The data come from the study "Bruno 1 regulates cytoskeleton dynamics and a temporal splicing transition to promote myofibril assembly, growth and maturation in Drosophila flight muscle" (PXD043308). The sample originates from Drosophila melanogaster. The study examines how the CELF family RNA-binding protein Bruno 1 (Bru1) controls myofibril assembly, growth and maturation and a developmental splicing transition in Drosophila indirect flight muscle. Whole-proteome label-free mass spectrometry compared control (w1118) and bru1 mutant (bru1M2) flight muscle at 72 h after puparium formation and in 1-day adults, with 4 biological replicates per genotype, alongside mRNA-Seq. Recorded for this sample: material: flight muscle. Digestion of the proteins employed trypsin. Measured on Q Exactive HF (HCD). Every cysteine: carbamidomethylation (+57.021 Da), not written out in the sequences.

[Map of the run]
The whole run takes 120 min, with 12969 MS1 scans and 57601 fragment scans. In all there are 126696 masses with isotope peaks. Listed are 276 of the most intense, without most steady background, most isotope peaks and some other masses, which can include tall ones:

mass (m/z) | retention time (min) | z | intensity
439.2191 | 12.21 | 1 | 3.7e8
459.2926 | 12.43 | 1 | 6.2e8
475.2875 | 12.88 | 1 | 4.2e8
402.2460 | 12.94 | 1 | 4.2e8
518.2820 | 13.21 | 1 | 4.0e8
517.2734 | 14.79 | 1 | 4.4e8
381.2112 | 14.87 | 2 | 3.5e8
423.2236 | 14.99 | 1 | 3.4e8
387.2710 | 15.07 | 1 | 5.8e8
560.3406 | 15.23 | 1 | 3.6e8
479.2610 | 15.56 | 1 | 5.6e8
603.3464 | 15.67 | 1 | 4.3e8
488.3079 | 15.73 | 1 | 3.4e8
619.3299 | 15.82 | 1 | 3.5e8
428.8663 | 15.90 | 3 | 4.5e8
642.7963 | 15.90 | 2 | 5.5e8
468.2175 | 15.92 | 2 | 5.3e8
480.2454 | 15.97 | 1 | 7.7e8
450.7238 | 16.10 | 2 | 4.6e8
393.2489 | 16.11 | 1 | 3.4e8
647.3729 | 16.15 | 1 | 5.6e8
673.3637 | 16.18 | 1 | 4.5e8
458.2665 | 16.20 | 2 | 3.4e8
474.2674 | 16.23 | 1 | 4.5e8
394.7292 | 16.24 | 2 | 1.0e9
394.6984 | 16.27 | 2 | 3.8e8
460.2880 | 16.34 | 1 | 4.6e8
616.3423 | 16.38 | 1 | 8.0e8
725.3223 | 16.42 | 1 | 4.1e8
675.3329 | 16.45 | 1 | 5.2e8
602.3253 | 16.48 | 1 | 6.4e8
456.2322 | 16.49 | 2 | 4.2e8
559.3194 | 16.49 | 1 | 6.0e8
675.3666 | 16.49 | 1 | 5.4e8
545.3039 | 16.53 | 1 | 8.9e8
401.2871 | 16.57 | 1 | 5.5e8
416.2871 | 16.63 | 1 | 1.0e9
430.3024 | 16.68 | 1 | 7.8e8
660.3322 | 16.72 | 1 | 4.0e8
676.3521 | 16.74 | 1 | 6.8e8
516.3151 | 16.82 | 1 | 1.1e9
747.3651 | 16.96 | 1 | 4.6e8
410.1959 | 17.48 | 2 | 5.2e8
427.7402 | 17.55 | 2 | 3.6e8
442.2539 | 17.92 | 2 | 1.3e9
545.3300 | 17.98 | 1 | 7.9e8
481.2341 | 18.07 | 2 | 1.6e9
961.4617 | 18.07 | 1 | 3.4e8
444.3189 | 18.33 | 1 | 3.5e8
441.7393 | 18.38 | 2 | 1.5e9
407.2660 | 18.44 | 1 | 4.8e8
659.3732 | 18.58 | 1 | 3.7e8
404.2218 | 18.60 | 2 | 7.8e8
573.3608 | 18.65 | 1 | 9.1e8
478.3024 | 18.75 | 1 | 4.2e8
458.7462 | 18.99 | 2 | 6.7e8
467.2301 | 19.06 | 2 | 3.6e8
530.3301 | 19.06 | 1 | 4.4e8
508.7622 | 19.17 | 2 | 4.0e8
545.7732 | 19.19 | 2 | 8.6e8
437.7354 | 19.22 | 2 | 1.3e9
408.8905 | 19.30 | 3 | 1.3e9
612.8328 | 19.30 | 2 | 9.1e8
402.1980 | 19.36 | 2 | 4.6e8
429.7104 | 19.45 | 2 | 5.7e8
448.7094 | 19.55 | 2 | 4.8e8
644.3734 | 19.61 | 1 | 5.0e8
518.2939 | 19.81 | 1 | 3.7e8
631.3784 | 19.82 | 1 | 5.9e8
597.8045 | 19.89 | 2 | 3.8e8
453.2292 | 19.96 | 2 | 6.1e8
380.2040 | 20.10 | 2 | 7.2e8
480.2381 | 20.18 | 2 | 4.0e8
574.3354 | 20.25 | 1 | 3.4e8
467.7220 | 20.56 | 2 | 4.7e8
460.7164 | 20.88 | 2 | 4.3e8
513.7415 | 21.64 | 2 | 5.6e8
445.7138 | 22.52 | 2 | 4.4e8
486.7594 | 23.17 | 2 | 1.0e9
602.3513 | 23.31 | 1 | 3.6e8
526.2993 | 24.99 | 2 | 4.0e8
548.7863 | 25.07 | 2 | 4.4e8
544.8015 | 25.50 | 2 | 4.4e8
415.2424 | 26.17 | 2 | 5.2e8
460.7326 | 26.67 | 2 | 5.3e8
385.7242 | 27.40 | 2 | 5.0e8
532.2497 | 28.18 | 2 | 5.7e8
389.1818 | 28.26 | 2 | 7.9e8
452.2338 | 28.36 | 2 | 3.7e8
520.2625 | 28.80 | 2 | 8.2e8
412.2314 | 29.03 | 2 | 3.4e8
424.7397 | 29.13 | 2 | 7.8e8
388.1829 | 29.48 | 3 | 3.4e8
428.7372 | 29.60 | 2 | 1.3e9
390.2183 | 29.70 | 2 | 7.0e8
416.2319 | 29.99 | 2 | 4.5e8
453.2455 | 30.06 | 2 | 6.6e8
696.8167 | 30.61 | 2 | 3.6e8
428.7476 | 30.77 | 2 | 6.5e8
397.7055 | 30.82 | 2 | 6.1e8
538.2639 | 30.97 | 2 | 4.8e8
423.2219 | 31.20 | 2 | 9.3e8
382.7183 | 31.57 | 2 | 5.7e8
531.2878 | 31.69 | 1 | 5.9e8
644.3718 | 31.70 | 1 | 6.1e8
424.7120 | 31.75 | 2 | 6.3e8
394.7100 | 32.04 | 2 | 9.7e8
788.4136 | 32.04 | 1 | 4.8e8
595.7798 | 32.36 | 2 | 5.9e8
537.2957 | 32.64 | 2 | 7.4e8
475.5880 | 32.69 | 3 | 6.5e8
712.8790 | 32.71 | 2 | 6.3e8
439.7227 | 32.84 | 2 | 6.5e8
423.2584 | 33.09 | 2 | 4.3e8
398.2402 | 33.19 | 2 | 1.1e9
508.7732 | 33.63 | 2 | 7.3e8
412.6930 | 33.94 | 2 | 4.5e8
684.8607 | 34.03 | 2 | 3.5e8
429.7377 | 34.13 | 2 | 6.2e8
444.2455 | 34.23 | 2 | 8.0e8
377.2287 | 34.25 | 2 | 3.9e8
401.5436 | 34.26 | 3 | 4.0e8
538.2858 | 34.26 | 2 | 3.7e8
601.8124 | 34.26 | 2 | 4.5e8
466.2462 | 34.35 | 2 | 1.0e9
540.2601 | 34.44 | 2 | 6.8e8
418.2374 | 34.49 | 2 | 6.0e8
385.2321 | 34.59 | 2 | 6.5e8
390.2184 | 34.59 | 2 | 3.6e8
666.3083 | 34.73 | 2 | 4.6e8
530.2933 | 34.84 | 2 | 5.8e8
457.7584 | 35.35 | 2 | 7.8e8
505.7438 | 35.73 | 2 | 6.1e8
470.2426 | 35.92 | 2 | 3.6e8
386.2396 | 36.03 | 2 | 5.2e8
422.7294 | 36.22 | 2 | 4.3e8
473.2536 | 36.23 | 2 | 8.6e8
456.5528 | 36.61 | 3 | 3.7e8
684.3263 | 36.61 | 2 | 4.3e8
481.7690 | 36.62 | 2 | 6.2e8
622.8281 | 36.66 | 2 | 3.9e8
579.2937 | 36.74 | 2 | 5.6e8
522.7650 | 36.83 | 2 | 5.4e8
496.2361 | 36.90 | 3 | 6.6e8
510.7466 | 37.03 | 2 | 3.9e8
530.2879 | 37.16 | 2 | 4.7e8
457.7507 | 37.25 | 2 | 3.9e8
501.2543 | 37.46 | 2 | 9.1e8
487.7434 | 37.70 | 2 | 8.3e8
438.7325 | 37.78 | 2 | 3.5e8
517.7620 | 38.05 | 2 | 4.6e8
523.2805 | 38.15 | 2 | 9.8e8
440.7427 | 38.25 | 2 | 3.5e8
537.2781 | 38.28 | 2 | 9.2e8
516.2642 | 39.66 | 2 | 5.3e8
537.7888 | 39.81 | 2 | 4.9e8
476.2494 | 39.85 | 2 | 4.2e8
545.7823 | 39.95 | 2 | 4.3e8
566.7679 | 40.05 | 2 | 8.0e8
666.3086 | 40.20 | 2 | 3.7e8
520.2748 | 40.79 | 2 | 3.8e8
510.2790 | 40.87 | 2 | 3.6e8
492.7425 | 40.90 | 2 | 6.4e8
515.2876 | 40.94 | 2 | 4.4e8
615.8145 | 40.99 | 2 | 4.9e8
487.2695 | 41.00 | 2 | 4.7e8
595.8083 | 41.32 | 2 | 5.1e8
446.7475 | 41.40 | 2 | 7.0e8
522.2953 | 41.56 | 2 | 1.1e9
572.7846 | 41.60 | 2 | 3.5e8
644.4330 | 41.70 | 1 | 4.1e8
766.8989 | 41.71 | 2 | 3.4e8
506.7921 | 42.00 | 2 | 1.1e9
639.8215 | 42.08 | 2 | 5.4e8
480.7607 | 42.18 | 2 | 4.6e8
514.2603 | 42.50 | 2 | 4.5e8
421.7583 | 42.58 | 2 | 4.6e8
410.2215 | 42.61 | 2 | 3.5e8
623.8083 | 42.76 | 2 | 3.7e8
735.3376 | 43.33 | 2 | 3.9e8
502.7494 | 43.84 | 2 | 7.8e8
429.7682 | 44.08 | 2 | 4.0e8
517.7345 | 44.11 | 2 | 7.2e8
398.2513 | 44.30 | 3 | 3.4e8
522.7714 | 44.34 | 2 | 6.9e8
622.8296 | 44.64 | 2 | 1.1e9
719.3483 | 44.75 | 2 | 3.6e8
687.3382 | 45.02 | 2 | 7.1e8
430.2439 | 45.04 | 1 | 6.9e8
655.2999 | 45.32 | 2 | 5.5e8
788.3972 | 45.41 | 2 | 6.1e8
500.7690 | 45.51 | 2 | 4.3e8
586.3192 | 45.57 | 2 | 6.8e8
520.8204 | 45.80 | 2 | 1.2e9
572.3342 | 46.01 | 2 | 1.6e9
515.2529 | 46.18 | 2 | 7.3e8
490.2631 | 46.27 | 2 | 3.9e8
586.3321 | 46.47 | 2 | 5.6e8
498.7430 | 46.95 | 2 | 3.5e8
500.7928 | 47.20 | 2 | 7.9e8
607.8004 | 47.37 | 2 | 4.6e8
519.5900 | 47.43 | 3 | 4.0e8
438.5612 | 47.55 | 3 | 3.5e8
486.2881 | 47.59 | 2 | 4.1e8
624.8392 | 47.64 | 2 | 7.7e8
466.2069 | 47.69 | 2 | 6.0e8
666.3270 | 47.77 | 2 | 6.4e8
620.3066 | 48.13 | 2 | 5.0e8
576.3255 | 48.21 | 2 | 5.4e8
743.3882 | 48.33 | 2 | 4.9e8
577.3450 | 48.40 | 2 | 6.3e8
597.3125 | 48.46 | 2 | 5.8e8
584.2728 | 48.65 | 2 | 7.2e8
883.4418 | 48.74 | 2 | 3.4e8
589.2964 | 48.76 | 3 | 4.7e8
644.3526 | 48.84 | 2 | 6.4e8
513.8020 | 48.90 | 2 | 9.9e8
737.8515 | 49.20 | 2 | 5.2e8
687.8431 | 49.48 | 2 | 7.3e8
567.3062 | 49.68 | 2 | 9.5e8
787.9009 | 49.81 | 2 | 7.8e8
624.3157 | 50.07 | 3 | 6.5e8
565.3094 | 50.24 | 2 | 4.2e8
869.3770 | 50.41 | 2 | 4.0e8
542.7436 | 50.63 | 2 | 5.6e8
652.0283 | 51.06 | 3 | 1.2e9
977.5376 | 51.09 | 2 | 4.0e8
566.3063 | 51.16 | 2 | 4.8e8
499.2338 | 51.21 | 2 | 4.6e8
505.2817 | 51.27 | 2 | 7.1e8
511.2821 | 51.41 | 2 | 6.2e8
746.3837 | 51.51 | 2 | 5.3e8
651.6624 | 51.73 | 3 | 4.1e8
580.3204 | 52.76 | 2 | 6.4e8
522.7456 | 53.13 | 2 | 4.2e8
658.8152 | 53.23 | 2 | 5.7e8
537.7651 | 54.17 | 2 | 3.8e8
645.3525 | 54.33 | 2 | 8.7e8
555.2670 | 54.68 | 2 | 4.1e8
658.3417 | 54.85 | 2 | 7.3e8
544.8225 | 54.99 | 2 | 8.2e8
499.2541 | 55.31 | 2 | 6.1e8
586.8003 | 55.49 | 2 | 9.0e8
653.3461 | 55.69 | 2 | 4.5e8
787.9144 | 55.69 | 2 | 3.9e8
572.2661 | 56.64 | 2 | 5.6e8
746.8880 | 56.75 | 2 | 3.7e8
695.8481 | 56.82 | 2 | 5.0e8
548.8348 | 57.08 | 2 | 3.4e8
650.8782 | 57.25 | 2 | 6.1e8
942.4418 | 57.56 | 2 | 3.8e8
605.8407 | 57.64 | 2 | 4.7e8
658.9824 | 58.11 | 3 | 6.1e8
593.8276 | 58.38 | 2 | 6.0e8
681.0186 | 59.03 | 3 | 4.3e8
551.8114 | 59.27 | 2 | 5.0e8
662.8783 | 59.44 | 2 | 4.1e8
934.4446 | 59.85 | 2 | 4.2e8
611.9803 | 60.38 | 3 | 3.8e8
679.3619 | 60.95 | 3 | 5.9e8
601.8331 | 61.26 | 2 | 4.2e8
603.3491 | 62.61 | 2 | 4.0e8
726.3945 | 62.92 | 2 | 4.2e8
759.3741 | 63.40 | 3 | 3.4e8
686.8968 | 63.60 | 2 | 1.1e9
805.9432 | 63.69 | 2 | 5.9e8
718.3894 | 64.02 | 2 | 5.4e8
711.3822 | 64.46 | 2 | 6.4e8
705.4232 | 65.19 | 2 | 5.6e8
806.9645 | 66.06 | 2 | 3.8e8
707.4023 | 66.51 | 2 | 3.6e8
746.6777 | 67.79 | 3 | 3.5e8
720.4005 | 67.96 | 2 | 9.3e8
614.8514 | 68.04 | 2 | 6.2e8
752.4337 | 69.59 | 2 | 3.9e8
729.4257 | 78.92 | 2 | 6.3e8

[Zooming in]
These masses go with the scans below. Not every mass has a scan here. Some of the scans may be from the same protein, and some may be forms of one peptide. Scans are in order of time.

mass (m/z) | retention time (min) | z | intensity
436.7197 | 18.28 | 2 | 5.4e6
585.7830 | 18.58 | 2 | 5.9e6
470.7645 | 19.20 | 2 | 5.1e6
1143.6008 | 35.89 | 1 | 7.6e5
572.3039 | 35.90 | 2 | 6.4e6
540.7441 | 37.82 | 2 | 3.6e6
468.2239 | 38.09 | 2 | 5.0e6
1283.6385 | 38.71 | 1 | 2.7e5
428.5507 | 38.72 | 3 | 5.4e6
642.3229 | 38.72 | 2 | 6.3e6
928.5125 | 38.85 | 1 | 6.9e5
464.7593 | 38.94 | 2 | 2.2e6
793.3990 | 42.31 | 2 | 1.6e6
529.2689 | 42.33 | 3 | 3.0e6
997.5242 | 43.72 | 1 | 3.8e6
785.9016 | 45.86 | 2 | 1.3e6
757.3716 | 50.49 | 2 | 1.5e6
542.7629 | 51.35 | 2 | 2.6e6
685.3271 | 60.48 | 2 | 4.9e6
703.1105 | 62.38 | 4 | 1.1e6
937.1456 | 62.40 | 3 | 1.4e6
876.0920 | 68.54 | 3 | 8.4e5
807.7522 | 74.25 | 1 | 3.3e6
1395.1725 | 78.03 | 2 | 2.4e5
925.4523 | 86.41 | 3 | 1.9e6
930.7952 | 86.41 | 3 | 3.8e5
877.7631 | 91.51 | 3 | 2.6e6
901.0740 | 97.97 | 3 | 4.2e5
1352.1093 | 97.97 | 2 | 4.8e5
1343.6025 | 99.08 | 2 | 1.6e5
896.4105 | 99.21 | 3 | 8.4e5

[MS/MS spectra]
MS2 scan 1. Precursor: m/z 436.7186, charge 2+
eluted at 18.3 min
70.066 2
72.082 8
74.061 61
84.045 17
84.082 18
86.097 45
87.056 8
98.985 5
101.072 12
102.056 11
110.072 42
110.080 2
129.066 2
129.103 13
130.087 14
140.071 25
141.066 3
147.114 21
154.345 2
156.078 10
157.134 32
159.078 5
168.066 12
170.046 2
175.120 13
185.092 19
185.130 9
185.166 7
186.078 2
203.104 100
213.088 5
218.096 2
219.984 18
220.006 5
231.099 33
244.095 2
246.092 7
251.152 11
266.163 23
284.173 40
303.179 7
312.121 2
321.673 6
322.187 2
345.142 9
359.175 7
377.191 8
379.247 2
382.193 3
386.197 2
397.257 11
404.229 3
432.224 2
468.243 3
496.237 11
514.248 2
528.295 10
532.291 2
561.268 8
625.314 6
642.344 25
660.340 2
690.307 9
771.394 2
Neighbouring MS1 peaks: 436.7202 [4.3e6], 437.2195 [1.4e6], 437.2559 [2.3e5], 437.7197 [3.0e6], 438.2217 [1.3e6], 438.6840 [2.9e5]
Sequences that fit: {"TENMLHK": 0.99}
Peak annotations: 74.06 is a1 | 84.05 is immonium E-H2O | 84.08 is immonium K-NH3 | 86.10 is immonium L/I | 87.06 is immonium N | 102.06 is immonium E | 110.07 is immonium H | 129.10 is y1-H2O | 130.09 is y1-NH3 | 147.11 is y1 | 203.10 is a2 | 213.09 is b2-H2O | 218.10 is int. NM-CO | 231.10 is b2 | 244.10 is int. EN | 246.09 is int. NM | 251.15 is int. LH | 266.16 is y2-H2O | 284.17 is y2 | 321.67 is y5++ | 345.14 is b3 | 359.18 is int. NML | 377.19 is y6-H2O++ | 379.25 is y3-H2O | 382.19 is int. MLH | 386.20 is y6++ | 397.26 is y3 | 496.24 is int. NMLH | 528.30 is y4 | 625.31 is y5-NH3 | 642.34 is y5 | 771.39 is y6

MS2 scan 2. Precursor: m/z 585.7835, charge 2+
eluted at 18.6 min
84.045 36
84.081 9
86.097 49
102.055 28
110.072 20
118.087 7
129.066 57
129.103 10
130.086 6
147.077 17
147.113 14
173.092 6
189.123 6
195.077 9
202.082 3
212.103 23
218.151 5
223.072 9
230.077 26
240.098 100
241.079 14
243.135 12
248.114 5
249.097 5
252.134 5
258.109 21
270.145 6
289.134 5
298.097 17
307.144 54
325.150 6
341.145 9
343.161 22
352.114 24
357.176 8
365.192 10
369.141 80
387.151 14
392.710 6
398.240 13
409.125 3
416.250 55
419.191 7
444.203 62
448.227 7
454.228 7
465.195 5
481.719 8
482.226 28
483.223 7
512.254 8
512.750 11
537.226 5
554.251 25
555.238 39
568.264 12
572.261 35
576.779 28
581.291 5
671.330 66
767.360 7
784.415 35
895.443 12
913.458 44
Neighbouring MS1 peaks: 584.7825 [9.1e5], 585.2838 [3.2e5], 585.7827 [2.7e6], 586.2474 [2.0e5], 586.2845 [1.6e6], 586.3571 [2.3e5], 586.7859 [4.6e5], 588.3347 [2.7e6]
Sequences that fit: {"EQELVQHCK": 0.99}
Peak annotations: 84.05 is immonium E-H2O | 84.08 is immonium K-NH3 | 86.10 is immonium L/I | 102.06 is a1 | 110.07 is immonium H | 129.10 is y1-H2O | 130.09 is y1-NH3 | 147.11 is y1 | 240.10 is b2-H2O | 243.14 is int. EL | 258.11 is b2 | 289.13 is y2-H2O | 298.10 is int. HC | 307.14 is y2 | 365.19 is int. VQH | 369.14 is b3-H2O | 387.15 is b3 | 392.71 is y6++ | 444.20 is y3 | 448.23 is y7-H2O++ | 482.23 is b4-H2O | 512.25 is y8-H2O++ | 512.75 is y8-NH3++ | 554.25 is y4-H2O | 555.24 is y4-NH3 | 572.26 is y4 | 576.78 is precursor-H2O++ | 581.29 is b5-H2O | 671.33 is y5 | 784.42 is y6 | 895.44 is y7-H2O | 913.46 is y7

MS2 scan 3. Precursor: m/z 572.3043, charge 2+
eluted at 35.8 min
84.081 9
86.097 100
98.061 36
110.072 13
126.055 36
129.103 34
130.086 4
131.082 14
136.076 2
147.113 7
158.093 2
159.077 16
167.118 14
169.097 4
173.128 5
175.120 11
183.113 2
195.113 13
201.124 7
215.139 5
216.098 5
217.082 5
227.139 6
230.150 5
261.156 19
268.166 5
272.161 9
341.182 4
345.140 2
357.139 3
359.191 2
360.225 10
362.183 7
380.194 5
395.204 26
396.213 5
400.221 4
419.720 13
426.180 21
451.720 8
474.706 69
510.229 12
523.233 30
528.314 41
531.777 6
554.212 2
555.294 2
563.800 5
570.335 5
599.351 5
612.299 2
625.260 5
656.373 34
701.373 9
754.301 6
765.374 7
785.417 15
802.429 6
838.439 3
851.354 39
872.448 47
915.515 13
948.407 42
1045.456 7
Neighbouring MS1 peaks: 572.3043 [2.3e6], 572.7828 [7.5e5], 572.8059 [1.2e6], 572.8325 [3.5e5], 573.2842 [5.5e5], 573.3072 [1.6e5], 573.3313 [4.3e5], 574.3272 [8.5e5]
Sequences that fit: {"SAISEGAPAVGGK": 0.99}
Peak annotations: 84.08 is immonium K-NH3 | 86.10 is immonium L/I | 129.10 is y1-H2O | 130.09 is y1-NH3 | 131.08 is a2 | 147.11 is y1 | 159.08 is b2 | 261.16 is y3 | 268.17 is int. PAV | 272.16 is b3 | 341.18 is b4-H2O | 345.14 is int. SEGA | 359.19 is b4 | 360.23 is y4 | 528.31 is y6 | 599.35 is y7 | 656.37 is y8 | 785.42 is y9 | 872.45 is y10

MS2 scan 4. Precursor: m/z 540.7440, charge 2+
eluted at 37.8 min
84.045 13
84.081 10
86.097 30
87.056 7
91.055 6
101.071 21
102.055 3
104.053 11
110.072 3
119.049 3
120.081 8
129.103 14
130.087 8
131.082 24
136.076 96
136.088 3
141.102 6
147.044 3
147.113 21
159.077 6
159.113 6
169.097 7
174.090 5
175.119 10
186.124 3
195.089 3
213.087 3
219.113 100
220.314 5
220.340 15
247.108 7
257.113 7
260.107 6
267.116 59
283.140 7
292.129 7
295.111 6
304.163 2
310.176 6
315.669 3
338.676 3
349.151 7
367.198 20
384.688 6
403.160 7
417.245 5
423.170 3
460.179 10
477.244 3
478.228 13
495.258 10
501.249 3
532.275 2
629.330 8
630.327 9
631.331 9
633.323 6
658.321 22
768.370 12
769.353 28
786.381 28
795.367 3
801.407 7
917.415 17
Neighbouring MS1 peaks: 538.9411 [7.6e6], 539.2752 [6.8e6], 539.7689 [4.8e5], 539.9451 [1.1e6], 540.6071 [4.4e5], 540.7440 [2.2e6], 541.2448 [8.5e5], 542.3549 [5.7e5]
Sequences that fit: {"YMQYQGYK": 0.99}
Peak annotations: 84.05 is immonium Q-NH3 | 84.08 is immonium K-NH3 | 101.07 is immonium Q | 104.05 is immonium M | 129.10 is y1-H2O | 130.09 is y1-NH3 | 136.08 is immonium Y | 147.11 is y1 | 260.11 is int. MQ | 267.12 is a2 | 292.13 is int. QY | 295.11 is b2 | 310.18 is y2 | 349.15 is int. YQG | 367.20 is y3 | 423.17 is b3 | 477.24 is y4-H2O | 478.23 is y4-NH3 | 495.26 is y4 | 658.32 is y5 | 769.35 is y6-NH3 | 786.38 is y6 | 917.42 is y7

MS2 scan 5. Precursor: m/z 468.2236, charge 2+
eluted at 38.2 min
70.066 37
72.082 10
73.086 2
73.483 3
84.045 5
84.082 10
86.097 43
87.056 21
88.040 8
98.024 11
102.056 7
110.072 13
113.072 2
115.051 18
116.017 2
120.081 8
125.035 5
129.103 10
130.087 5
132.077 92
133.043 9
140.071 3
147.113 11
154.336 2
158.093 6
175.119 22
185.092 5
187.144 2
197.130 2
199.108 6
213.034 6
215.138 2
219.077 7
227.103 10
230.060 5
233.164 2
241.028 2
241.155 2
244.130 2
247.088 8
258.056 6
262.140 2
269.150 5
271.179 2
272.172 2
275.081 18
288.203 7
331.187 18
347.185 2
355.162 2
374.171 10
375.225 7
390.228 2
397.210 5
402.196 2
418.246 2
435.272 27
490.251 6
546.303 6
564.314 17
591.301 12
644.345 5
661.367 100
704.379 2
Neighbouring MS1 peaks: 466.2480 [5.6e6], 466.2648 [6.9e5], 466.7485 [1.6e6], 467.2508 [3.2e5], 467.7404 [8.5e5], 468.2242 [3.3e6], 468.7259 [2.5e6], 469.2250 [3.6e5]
Sequences that fit: {"NCPEFIR": 0.99}
Peak annotations: 70.07 is immonium P | 84.05 is immonium E-H2O | 86.10 is immonium L/I | 87.06 is a1 | 102.06 is immonium E | 120.08 is immonium F | 133.04 is immonium C(cam) | 158.09 is y1-NH3 | 175.12 is y1 | 199.11 is int. PE-CO | 227.10 is int. PE | 247.09 is a2 | 258.06 is b2-NH3 | 271.18 is y2-NH3 | 275.08 is b2 | 288.20 is y2 | 331.19 is y5++ | 374.17 is int. PEF | 402.20 is y6-H2O++ | 418.25 is y3-NH3 | 435.27 is y3 | 546.30 is y4-H2O | 564.31 is y4 | 644.35 is y5-NH3 | 661.37 is y5

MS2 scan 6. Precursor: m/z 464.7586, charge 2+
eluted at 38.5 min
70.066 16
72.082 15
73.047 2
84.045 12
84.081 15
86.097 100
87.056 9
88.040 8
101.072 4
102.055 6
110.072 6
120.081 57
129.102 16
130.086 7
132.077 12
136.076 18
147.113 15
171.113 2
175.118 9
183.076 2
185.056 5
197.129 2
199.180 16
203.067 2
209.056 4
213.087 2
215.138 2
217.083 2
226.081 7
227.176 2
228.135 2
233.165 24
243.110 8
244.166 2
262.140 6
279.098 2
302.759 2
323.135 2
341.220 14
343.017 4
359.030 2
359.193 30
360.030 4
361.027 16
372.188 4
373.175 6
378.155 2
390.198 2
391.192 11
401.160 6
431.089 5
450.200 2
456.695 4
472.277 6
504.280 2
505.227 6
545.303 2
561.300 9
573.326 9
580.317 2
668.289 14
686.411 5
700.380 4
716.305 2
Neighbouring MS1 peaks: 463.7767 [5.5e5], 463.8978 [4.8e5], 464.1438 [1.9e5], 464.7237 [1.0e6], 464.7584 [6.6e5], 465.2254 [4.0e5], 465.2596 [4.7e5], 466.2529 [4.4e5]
Sequences that fit: {"NQLTLPDK": 0.99}
Peak annotations: 70.07 is immonium P | 84.05 is immonium Q-NH3 | 84.08 is immonium K-NH3 | 86.10 is immonium L/I | 87.06 is a1 | 88.04 is immonium D | 101.07 is immonium Q | 129.10 is y1-H2O | 130.09 is y1-NH3 | 147.11 is y1 | 226.08 is b2-NH3 | 243.11 is b2 | 262.14 is y2 | 359.19 is y3 | 472.28 is y4 | 573.33 is y5 | 686.41 is y6

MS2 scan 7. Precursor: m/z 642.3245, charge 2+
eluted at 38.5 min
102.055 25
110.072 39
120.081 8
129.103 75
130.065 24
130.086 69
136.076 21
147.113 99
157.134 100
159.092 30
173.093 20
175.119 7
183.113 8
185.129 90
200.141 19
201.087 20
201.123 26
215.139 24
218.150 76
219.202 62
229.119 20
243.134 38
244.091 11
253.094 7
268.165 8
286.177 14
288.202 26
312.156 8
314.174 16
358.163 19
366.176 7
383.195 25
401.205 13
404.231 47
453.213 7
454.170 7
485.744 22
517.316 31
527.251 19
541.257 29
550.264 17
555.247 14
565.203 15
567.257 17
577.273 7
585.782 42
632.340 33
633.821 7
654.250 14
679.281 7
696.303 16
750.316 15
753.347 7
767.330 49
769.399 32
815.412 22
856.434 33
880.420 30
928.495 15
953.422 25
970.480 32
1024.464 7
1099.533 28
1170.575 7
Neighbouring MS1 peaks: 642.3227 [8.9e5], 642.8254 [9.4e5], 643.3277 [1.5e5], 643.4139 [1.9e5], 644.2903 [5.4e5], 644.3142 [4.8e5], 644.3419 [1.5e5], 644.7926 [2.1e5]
Sequences that fit: {"LAENSHDIWAK": 0.99}
Peak annotations: 102.06 is immonium E | 110.07 is immonium H | 129.10 is y1-H2O | 130.09 is y1-NH3 | 147.11 is y1 | 157.13 is a2 | 159.09 is immonium W | 173.09 is int. AE-CO | 185.13 is b2 | 200.14 is y2-H2O | 201.09 is int. AE | 201.12 is y2-NH3 | 218.15 is y2 | 229.12 is int. DI | 253.09 is int. HD | 286.18 is a3 | 314.17 is b3 | 366.18 is int. HDI | 404.23 is y3 | 453.21 is int. SHDI | 454.17 is int. NSHD | 485.74 is y8++ | 517.32 is y4 | 541.26 is y9-H2O++ | 550.26 is y9++ | 577.27 is y10-NH3++ | 585.78 is y10++ | 632.34 is y5 | 633.82 is precursor-NH3++ | 750.32 is b7-NH3 | 767.33 is b7 | 769.40 is y6 | 856.43 is y7 | 880.42 is b8 | 970.48 is y8 | 1099.53 is y9 | 1170.58 is y10

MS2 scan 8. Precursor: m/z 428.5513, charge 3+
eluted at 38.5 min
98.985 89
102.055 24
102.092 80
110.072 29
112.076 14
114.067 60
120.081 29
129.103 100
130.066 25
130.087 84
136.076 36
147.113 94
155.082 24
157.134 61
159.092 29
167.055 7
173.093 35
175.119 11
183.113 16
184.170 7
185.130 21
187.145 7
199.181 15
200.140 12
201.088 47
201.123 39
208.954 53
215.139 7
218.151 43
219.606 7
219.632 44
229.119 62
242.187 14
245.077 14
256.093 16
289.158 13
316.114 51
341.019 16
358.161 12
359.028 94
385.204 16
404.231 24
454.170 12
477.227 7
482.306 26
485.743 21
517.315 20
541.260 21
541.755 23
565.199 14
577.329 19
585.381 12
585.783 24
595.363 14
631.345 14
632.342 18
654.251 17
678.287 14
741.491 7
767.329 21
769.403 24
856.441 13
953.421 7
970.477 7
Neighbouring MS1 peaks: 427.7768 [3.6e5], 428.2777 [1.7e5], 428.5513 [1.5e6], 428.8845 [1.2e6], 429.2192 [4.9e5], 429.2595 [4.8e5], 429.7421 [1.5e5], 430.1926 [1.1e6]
Same neutral mass as scan 7, at another charge and at about the same time. Shared peaks include scan 7's y3, y4, y5, y6, y7, y8, y8++ and y10++.
Sequences that fit: {"LAENSHDIWAK": 0.99}
Peak annotations: 102.06 is immonium E | 110.07 is immonium H | 129.10 is y1-H2O | 130.09 is y1-NH3 | 147.11 is y1 | 157.13 is a2 | 159.09 is immonium W | 185.13 is b2 | 200.14 is y2-H2O | 201.12 is y2-NH3 | 218.15 is y2 | 385.20 is y6++ | 404.23 is y3 | 454.17 is int. NSHD | 477.23 is y8-NH3++ | 485.74 is y8++ | 517.32 is y4 | 541.26 is y9-H2O++ | 541.76 is y9-NH3++ | 585.78 is y10++ | 632.34 is y5 | 767.33 is b7 | 769.40 is y6 | 856.44 is y7 | 970.48 is y8

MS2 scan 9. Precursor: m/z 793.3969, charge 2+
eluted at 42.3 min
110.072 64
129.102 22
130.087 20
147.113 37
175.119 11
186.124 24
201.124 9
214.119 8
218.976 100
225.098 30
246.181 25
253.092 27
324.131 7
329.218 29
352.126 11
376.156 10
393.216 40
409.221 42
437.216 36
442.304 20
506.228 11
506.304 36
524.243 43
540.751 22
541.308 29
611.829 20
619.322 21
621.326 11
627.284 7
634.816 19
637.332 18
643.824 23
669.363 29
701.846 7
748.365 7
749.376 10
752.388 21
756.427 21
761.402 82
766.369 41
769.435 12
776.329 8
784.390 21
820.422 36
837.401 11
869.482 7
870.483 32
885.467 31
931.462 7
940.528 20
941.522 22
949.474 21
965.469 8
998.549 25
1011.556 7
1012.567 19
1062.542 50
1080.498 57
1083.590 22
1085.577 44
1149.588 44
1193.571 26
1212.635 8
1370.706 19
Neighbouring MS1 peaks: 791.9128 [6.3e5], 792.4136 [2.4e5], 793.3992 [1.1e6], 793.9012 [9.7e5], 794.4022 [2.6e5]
Sequences that fit: {"IADHSLEAQDIM[Oxidation]VK": 0.99}
Peak annotations: 110.07 is immonium H | 129.10 is y1-H2O | 130.09 is y1-NH3 | 147.11 is y1 | 201.12 is int. SL | 225.10 is int. HS | 246.18 is y2 | 253.09 is int. DH | 324.13 is int. ADH | 329.22 is y3-CH4SO | 376.16 is int. DIM[Oxidation] | 393.22 is y3 | 409.22 is a4 | 437.22 is b4 | 442.30 is y4-CH4SO | 506.23 is b5-H2O | 506.30 is y4 | 524.24 is b5 | 540.75 is b10++ | 611.83 is y11-CH4SO++ | 619.32 is b6-H2O | 621.33 is y5 | 634.82 is y11-H2O++ | 637.33 is b6 | 643.82 is y11++ | 748.37 is b7-H2O | 749.38 is y6 | 756.43 is y7-CH4SO | 761.40 is precursor-CH4SO++ | 766.37 is b7 | 784.39 is precursor-H2O++ | 820.42 is y7 | 837.40 is b8 | 885.47 is y8-CH4SO | 931.46 is y8-H2O | 949.47 is y8 | 965.47 is b9 | 998.55 is y9-CH4SO | 1062.54 is y9 | 1080.50 is b10 | 1085.58 is y10-CH4SO | 1149.59 is y10 | 1193.57 is b11

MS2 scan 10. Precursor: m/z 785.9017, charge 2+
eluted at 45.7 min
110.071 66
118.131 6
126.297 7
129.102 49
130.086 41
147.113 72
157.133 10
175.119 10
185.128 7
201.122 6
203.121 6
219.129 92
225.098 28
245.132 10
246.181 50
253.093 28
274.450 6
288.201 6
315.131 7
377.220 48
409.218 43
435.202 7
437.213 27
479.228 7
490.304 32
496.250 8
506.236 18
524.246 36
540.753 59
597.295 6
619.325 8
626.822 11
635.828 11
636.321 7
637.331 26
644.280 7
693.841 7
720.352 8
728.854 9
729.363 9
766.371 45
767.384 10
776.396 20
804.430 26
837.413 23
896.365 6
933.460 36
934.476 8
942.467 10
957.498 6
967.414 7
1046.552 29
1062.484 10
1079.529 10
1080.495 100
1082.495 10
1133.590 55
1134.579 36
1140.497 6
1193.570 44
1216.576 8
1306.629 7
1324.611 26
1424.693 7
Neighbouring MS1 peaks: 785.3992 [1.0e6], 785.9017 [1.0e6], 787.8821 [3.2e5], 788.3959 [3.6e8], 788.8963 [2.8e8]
Sequences that fit: {"IADHSLEAQDIMVK as its M+1 isotope": 0.99}
Peak annotations: 110.07 is immonium H | 129.10 is y1-H2O | 130.09 is y1-NH3 | 147.11 is y1 | 157.13 is a2 | 185.13 is b2 | 201.12 is int. SL | 225.10 is int. HS | 245.13 is int. IM | 246.18 is y2 | 253.09 is int. DH | 315.13 is int. AQD | 377.22 is y3 | 409.22 is a4 | 437.21 is b4 | 490.30 is y4 | 496.25 is a5 | 506.24 is b5-H2O | 524.25 is b5 | 540.75 is b10++ | 597.30 is b11++ | 619.33 is b6-H2O | 626.82 is y11-H2O++ | 635.83 is y11++ | 637.33 is b6 | 720.35 is y13-NH3++ | 728.85 is y13++ | 766.37 is b7 | 776.40 is precursor-H2O++ | 804.43 is y7 | 837.41 is b8 | 933.46 is y8 | 1046.55 is y9 | 1062.48 is b10-H2O | 1080.50 is b10 | 1133.59 is y10 | 1193.57 is b11 | 1306.63 is b12-H2O | 1324.61 is b12

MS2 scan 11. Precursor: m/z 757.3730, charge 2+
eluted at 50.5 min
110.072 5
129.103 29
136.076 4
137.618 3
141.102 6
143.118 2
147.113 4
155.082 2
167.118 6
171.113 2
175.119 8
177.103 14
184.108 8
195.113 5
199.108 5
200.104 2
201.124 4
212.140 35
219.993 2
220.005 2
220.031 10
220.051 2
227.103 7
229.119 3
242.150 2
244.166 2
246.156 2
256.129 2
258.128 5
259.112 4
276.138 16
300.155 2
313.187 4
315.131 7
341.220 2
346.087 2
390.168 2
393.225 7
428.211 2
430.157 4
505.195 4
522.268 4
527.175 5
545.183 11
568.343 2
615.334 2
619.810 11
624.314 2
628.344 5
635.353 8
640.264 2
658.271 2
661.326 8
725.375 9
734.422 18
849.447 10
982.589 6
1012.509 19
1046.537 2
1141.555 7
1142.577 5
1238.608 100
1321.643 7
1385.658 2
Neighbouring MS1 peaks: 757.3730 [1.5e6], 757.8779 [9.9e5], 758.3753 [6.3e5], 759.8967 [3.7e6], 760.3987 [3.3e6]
Sequences that fit: {"KM[Oxidation]PEYDVIEFAR": 0.99}
Peak annotations: 136.08 is immonium Y | 175.12 is y1 | 199.11 is int. PE-CO | 212.14 is b2-CH4SO | 227.10 is int. PE | 246.16 is y2 | 258.13 is b2-H2O | 259.11 is b2-NH3 | 276.14 is b2 | 390.17 is int. PEY | 393.23 is y3 | 505.20 is int. PEYD | 522.27 is y4 | 619.81 is y10++ | 635.35 is y5 | 725.38 is precursor-CH4SO++ | 734.42 is y6 | 849.45 is y7 | 1012.51 is y8 | 1141.56 is y9 | 1238.61 is y10 | 1321.64 is y11-CH4SO

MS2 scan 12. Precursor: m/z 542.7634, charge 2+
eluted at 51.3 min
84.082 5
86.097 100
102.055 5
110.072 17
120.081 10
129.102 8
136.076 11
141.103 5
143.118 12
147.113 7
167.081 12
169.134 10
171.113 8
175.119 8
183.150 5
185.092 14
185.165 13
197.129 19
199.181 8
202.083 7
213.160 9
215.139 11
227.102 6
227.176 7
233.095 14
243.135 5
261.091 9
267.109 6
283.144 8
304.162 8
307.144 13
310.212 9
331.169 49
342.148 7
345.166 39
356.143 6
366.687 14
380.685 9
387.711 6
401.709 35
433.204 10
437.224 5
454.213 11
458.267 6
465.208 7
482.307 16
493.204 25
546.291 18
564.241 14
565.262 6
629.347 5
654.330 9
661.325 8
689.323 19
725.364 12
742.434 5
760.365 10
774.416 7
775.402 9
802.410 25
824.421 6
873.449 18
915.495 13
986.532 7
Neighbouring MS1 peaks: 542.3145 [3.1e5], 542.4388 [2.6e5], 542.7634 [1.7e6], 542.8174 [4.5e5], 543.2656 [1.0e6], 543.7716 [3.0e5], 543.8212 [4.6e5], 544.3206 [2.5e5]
Sequences that fit: {"EMVASIFCK": 0.99}
Peak annotations: 84.08 is immonium K-NH3 | 86.10 is immonium L/I | 102.06 is a1 | 120.08 is immonium F | 129.10 is y1-H2O | 147.11 is y1 | 233.10 is a2 | 261.09 is b2 | 307.14 is y2 | 342.15 is b3-H2O | 454.21 is y3 | 654.33 is y5 | 725.36 is y6 | 760.37 is b7-H2O

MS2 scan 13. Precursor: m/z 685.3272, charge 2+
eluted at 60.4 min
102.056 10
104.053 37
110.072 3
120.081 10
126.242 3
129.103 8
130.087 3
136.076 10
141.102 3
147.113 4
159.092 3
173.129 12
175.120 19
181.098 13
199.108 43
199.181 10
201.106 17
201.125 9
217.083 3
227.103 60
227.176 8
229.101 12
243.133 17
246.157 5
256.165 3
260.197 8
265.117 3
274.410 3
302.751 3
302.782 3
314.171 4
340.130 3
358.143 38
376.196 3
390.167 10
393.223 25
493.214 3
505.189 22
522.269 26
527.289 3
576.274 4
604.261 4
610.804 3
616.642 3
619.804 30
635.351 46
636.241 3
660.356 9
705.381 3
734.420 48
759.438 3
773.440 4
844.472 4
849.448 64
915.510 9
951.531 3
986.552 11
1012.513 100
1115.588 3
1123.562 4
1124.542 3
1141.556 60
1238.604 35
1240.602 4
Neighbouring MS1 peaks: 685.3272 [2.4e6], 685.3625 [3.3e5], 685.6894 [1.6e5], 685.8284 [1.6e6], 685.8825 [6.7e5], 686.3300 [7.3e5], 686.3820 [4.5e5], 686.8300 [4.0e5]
Compared with scan 11, this peptide measures about 144.09 Da lighter. Recurring here: scan 11's y4, y5, y6, y7, y8, y9, y10 and y10++.
Sequences that fit: {"MPEYDVIEFAR": 0.99}
Peak annotations: 102.06 is immonium E | 104.05 is immonium M | 120.08 is immonium F | 136.08 is immonium Y | 175.12 is y1 | 199.11 is int. PE-CO | 201.11 is a2 | 227.10 is int. PE | 229.10 is b2 | 243.13 is int. IE | 246.16 is y2 | 340.13 is b3-H2O | 358.14 is b3 | 376.20 is y3-NH3 | 390.17 is int. PEY | 393.22 is y3 | 522.27 is y4 | 604.26 is int. PEYDV | 610.80 is y10-H2O++ | 619.80 is y10++ | 635.35 is y5 | 636.24 is b5 | 734.42 is y6 | 849.45 is y7 | 1012.51 is y8 | 1124.54 is y9-NH3 | 1141.56 is y9 | 1238.60 is y10

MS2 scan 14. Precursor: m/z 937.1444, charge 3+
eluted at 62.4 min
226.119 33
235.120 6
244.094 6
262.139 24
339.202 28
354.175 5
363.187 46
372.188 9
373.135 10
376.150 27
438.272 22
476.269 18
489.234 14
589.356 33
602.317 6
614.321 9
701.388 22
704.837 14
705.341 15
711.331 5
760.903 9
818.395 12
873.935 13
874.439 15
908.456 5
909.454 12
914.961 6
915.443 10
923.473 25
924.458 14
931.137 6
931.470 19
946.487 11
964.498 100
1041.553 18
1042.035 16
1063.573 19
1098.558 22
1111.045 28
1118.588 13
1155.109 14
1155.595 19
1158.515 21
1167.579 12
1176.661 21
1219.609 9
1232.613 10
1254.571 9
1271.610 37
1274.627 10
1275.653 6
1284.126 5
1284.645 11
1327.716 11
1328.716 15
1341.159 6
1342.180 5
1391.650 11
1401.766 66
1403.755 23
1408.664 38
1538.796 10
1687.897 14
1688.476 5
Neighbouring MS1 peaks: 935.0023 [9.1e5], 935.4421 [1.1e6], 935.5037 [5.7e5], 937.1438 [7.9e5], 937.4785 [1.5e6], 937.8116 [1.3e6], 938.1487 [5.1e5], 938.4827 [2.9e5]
Sequences that fit: {"KNEELNGCGGVIHPQLVPYDLLTDK": 0.99}
Peak annotations: 226.12 is b2-NH3 | 235.12 is int. HP | 244.09 is int. NE | 262.14 is y2 | 339.20 is int. PQL | 354.18 is b3-H2O | 363.19 is y3 | 372.19 is b3 | 373.14 is int. NEE | 376.15 is int. PYD | 438.27 is int. PQLV | 476.27 is y4 | 489.23 is int. PYDL | 589.36 is y5 | 602.32 is int. PYDLL | 614.32 is b5 | 701.39 is y12++ | 704.84 is b13++ | 705.34 is b13++ isotope | 711.33 is b6-NH3 | 760.90 is y13-H2O++ | 873.94 is b16++ | 874.44 is b16++ isotope | 914.96 is b17-NH3++ | 923.47 is b17++ | 931.14 is precursor-H2O+++ | 931.47 is precursor-NH3+++ | 946.49 is y8-H2O | 964.50 is y8 | 1041.55 is y19++ | 1063.57 is y9 | 1098.56 is y20++ | 1111.05 is b20++ | 1155.11 is y21++ | 1158.52 is b11 | 1167.58 is b21++ | 1176.66 is y10 | 1219.61 is y22++ | 1254.57 is b12-NH3 | 1271.61 is b12 | 1274.63 is b23++ | 1275.65 is y23-NH3++ | 1284.13 is y23++ | 1341.16 is y24++ | 1391.65 is b13-NH3 | 1401.77 is y12 | 1408.66 is b13 | 1538.80 is y13

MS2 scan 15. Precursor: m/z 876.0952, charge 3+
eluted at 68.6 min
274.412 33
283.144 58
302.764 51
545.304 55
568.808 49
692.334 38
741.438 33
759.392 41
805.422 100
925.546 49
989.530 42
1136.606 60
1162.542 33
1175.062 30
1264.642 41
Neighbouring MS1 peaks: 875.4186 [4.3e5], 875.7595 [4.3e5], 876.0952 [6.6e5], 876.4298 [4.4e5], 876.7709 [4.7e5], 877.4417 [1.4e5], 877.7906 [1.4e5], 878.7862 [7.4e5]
Sequences that fit: {"EEQNFISANEIDNMALIM[Oxidation]PTATR as its M+2 isotope": 0.50}
Peak annotations: 545.30 is y5 | 692.33 is y6 | 805.42 is y7 | 925.55 is y9-CH4SO | 989.53 is y9 | 1175.06 is y21-NH3++

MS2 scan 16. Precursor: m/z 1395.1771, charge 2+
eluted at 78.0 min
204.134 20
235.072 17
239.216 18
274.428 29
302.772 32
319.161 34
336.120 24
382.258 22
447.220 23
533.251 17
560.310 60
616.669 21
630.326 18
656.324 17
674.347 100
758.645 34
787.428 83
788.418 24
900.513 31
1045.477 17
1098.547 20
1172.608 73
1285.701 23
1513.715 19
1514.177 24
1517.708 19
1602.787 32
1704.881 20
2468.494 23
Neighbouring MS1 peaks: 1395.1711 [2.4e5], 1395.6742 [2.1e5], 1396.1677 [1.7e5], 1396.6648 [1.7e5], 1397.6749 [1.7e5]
Sequences that fit: {"TSM[Oxidation]LTFFNQTSDDLGNTILNLQDGK": 0.90}
Peak annotations: 204.13 is y2 | 319.16 is y3 | 336.12 is b3 | 447.22 is y4 | 560.31 is y5 | 656.32 is y6-H2O | 674.35 is y6 | 787.43 is y7 | 900.51 is y8 | 1172.61 is y11 | 1285.70 is y12 | 1602.79 is y15

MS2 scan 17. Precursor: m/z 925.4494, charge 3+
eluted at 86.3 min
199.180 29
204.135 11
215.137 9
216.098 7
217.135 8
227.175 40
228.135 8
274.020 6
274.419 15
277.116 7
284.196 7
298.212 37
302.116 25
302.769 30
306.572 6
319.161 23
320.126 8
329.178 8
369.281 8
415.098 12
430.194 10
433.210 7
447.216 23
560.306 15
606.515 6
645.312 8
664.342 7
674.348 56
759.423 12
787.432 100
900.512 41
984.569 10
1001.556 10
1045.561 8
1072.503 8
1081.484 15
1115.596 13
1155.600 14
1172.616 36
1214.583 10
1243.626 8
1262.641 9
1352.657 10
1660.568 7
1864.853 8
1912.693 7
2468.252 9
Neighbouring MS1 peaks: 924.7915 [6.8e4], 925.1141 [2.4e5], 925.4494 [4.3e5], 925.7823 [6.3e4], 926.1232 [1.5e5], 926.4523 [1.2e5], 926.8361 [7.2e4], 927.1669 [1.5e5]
Sequences that fit: {"TSMLTFFNQTSDDLGNTILNLQDGK as its M+1 isotope": 0.80, "TSMLTFFN[Deamidated]QTSDDLGNTILNLQDGK": 0.15}
The extra dalton could be deamidation or an isotope peak.
Peak annotations for the leading candidate: 199.18 is int. IL-CO | 204.14 is y2 | 215.14 is int. LT | 216.10 is int. NT | 227.18 is int. IL | 228.14 is int. LN | 302.12 is b3-H2O | 319.16 is y3 | 320.13 is b3 | 329.18 is int. NTI | 430.19 is y4-NH3 | 433.21 is b4 | 447.22 is y4 | 560.31 is y5 | 674.35 is y6 | 787.43 is y7 | 900.51 is y8 | 1001.56 is y9 | 1115.60 is y10 | 1155.60 is y11-NH3 | 1172.62 is y11

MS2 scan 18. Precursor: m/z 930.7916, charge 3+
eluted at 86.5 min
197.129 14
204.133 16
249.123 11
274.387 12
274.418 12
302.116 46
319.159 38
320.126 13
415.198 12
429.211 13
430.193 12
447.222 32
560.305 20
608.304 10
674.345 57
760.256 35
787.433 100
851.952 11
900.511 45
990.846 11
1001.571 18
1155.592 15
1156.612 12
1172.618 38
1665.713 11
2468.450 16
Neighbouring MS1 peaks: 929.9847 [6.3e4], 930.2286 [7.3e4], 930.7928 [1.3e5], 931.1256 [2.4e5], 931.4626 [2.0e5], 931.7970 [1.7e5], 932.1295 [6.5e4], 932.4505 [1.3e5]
Sequences that fit: {"TSM[Oxidation]LTFFNQTSDDLGNTILNLQDGK as its M+1 isotope": 0.85}
Peak annotations: 204.13 is y2 | 249.12 is int. TF | 319.16 is y3 | 429.21 is y4-H2O | 430.19 is y4-NH3 | 447.22 is y4 | 560.31 is y5 | 674.35 is y6 | 787.43 is y7 | 900.51 is y8 | 1001.57 is y9 | 1155.59 is y11-NH3 | 1172.62 is y11

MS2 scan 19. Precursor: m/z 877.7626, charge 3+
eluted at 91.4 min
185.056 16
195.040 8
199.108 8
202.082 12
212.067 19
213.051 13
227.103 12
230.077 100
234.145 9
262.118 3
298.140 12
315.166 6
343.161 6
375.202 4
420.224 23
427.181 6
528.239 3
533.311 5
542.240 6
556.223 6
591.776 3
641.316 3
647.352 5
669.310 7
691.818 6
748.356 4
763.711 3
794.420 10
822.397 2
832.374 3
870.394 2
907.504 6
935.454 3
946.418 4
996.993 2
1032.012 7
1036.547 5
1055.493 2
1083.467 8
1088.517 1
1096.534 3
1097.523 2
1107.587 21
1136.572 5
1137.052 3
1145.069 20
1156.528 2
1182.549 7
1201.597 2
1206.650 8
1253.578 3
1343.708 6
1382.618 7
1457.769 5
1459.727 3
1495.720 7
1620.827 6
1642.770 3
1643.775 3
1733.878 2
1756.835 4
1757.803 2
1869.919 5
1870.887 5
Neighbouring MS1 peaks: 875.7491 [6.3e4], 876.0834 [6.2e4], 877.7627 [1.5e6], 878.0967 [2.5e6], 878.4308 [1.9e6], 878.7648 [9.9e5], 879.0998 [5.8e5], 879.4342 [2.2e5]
Sequences that fit: {"DNIPEAEELYNHVAEIFNIWSK": 0.99}
Peak annotations: 199.11 is int. PE-CO | 202.08 is a2 | 212.07 is b2-H2O | 213.05 is b2-NH3 | 227.10 is int. PE | 230.08 is b2 | 234.15 is y2 | 262.12 is int. FN | 298.14 is int. PEA | 315.17 is a3 | 343.16 is b3 | 375.20 is int. IFN | 420.22 is y3 | 427.18 is int. PEAE | 533.31 is y4 | 556.22 is int. PEAEE | 647.35 is y5 | 669.31 is int. PEAEEL | 763.71 is y19+++ | 794.42 is y6 | 907.50 is y7 | 1032.01 is y17++ | 1036.55 is y8 | 1096.53 is y18++ | 1097.52 is b19-H2O++ | 1107.59 is y9 | 1145.07 is y19++ | 1156.53 is b10-H2O | 1201.60 is y20++ | 1206.65 is y10 | 1343.71 is y11 | 1457.77 is y12 | 1620.83 is y13

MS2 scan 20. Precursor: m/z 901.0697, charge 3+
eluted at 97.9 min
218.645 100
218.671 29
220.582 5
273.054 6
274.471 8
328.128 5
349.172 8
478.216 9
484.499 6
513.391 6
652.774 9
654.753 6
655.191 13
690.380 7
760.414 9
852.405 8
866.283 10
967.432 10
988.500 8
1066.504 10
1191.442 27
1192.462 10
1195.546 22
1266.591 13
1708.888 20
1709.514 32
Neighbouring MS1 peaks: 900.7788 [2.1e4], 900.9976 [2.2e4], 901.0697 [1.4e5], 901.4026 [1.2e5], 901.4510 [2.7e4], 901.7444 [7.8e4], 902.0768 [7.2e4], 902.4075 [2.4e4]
Sequences that fit: {"MESCM[Oxidation]PNLETILAEVDQFVESDK": 0.45, "M[Oxidation]ESCMPNLETILAEVDQFVESDK": 0.45}
These differ only in where the modification sits.
Peak annotations for the leading candidate: 349.17 is y3 | 478.22 is y4 | 655.19 is b5 | 852.41 is y7 | 866.28 is b7 | 967.43 is y8 | 1066.50 is y9 | 1191.44 is b10-H2O | 1195.55 is y10 | 1266.59 is y11

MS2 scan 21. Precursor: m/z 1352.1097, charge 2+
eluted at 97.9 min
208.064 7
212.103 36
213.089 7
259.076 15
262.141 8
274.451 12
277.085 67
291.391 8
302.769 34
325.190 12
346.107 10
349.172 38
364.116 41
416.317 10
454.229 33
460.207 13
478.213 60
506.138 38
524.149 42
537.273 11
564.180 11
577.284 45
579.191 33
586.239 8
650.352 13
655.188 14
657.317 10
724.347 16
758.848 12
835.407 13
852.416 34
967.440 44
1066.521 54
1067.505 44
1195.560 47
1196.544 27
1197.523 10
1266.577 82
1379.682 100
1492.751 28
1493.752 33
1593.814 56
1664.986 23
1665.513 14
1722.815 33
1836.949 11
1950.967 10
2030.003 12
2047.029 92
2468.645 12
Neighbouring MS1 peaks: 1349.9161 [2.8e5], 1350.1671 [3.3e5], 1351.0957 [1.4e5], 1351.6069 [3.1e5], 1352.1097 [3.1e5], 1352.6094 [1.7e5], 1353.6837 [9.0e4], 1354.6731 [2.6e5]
Sequences that fit: {"M[Oxidation]ESCMPNLETILAEVDQFVESDK as its M+2 isotope": 0.99}
Peak annotations: 212.10 is int. PN | 213.09 is b2-CH4SO | 259.08 is b2-H2O | 262.14 is y2 | 277.09 is b2 | 325.19 is int. PNL | 346.11 is b3-H2O | 349.17 is y3 | 364.12 is b3 | 454.23 is int. PNLE | 460.21 is y4-H2O | 478.21 is y4 | 506.14 is b4-H2O | 524.15 is b4 | 577.28 is y5 | 655.19 is b5 | 724.35 is y6 | 852.42 is y7 | 967.44 is y8 | 1066.52 is y9 | 1195.56 is y10 | 1266.58 is y11 | 1379.68 is y12 | 1492.75 is y13 | 1493.75 is y13 isotope | 1593.81 is y14 | 1722.82 is y15 | 2030.00 is y18-NH3 | 2047.03 is y18

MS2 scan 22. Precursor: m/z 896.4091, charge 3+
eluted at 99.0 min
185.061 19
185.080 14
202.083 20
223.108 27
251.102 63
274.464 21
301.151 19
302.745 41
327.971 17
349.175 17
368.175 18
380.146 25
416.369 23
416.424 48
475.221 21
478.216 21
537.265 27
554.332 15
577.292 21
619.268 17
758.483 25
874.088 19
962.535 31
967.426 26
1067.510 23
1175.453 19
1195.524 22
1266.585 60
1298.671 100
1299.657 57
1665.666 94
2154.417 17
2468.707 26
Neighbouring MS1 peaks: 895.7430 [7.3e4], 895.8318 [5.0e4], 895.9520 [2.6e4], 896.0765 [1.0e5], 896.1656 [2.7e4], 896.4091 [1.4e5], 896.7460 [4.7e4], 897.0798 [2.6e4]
Sequences that fit: {"MESCMPNLETILAEVDQFVESDK as its M+2 isotope": 0.60}
Peak annotations: 349.18 is y3 | 475.22 is y8-H2O++ | 478.22 is y4 | 577.29 is y5 | 967.43 is y8 | 1175.45 is b10-H2O | 1266.59 is y11

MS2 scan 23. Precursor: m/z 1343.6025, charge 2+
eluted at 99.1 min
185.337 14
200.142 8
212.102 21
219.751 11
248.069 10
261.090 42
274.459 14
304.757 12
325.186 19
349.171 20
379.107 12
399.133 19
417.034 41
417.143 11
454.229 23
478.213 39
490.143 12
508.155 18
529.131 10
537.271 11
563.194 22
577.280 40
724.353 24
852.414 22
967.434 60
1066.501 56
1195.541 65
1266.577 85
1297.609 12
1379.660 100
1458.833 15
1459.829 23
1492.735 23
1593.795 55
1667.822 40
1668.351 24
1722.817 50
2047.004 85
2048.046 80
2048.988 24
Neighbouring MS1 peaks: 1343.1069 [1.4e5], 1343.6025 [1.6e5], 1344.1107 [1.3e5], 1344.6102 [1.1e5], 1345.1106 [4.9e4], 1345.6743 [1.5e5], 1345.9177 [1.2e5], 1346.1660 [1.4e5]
Sequences that fit: {"MESCMPNLETILAEVDQFVESDK as its M+1 isotope": 0.90, "MESCMPN[Deamidated]LETILAEVDQFVESDK": 0.10}
The extra dalton could be deamidation or an isotope peak.
Peak annotations for the leading candidate: 212.10 is int. PN | 248.07 is int. SC | 261.09 is b2 | 325.19 is int. PNL | 349.17 is y3 | 379.11 is int. SCM | 454.23 is int. PNLE | 478.21 is y4 | 490.14 is b4-H2O | 508.16 is b4 | 577.28 is y5 | 724.35 is y6 | 852.41 is y7 | 967.43 is y8 | 1066.50 is y9 | 1195.54 is y10 | 1266.58 is y11 | 1379.66 is y12 | 1492.74 is y13 | 1593.80 is y14 | 1722.82 is y15 | 2047.00 is y18

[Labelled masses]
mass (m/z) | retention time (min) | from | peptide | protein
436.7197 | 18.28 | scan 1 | TENMLHK | RyR
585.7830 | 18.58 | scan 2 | EQELVQHCK | RyR
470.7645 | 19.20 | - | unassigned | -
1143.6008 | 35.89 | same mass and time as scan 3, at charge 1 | SAISEGAPAVGGK | RyR
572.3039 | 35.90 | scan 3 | SAISEGAPAVGGK | RyR
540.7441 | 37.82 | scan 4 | YMQYQGYK | RyR
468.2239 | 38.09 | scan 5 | NCPEFIR | RyR
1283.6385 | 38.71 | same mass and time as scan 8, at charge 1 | LAENSHDIWAK | RyR
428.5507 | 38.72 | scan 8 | LAENSHDIWAK | RyR
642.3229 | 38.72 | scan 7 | LAENSHDIWAK | RyR
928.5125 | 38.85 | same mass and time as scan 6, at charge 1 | NQLTLPDK | RyR
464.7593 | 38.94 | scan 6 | NQLTLPDK | RyR
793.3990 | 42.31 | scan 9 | IADHSLEAQDIM[Oxidation]VK | RyR
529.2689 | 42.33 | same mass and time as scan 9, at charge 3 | IADHSLEAQDIM[Oxidation]VK | RyR
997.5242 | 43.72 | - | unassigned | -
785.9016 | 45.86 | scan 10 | IADHSLEAQDIMVK as its M+1 isotope | RyR
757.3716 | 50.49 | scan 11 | KM[Oxidation]PEYDVIEFAR | RyR
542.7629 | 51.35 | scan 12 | EMVASIFCK | RyR
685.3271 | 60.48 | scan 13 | MPEYDVIEFAR | RyR
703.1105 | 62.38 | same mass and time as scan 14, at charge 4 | KNEELNGCGGVIHPQLVPYDLLTDK | RyR
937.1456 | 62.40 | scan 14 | KNEELNGCGGVIHPQLVPYDLLTDK | RyR
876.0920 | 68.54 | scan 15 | EEQNFISANEIDNMALIM[Oxidation]PTATR as its M+2 isotope (uncertain) | RyR, if the peptide is right
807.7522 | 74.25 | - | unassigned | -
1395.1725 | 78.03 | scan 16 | TSM[Oxidation]LTFFNQTSDDLGNTILNLQDGK | RyR
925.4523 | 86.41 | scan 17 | TSMLTFFNQTSDDLGNTILNLQDGK as its M+1 isotope (uncertain) | RyR
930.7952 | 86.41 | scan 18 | TSM[Oxidation]LTFFNQTSDDLGNTILNLQDGK as its M+1 isotope | RyR
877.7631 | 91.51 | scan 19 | DNIPEAEELYNHVAEIFNIWSK | RyR
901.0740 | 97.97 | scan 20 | MESCM[Oxidation]PNLETILAEVDQFVESDK (site uncertain) | RyR
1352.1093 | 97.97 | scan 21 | M[Oxidation]ESCMPNLETILAEVDQFVESDK as its M+2 isotope | RyR
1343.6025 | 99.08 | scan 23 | MESCMPNLETILAEVDQFVESDK as its M+1 isotope | RyR
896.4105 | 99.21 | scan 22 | MESCMPNLETILAEVDQFVESDK as its M+2 isotope (uncertain) | RyR, if the peptide is right

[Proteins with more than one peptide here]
- Scans 1, 2, 3, 4, 5, 6, 7, 8, 9, 10, 11, 12, 13, 14, 16, 17, 18, 19, 20, 21 and 23: 15 peptides of Ryanodine receptor (RyR, Q24498). These scans cover residues 2977-2987, 2989-3013, 3028-3035, 3141-3149, 3187-3218, 3335-3371, 3475-3481, 3535-3556, 3587-3599, 3641-3649 and 3655-3674 of its 5127 residues. Scans 15 and 22 may belong here too.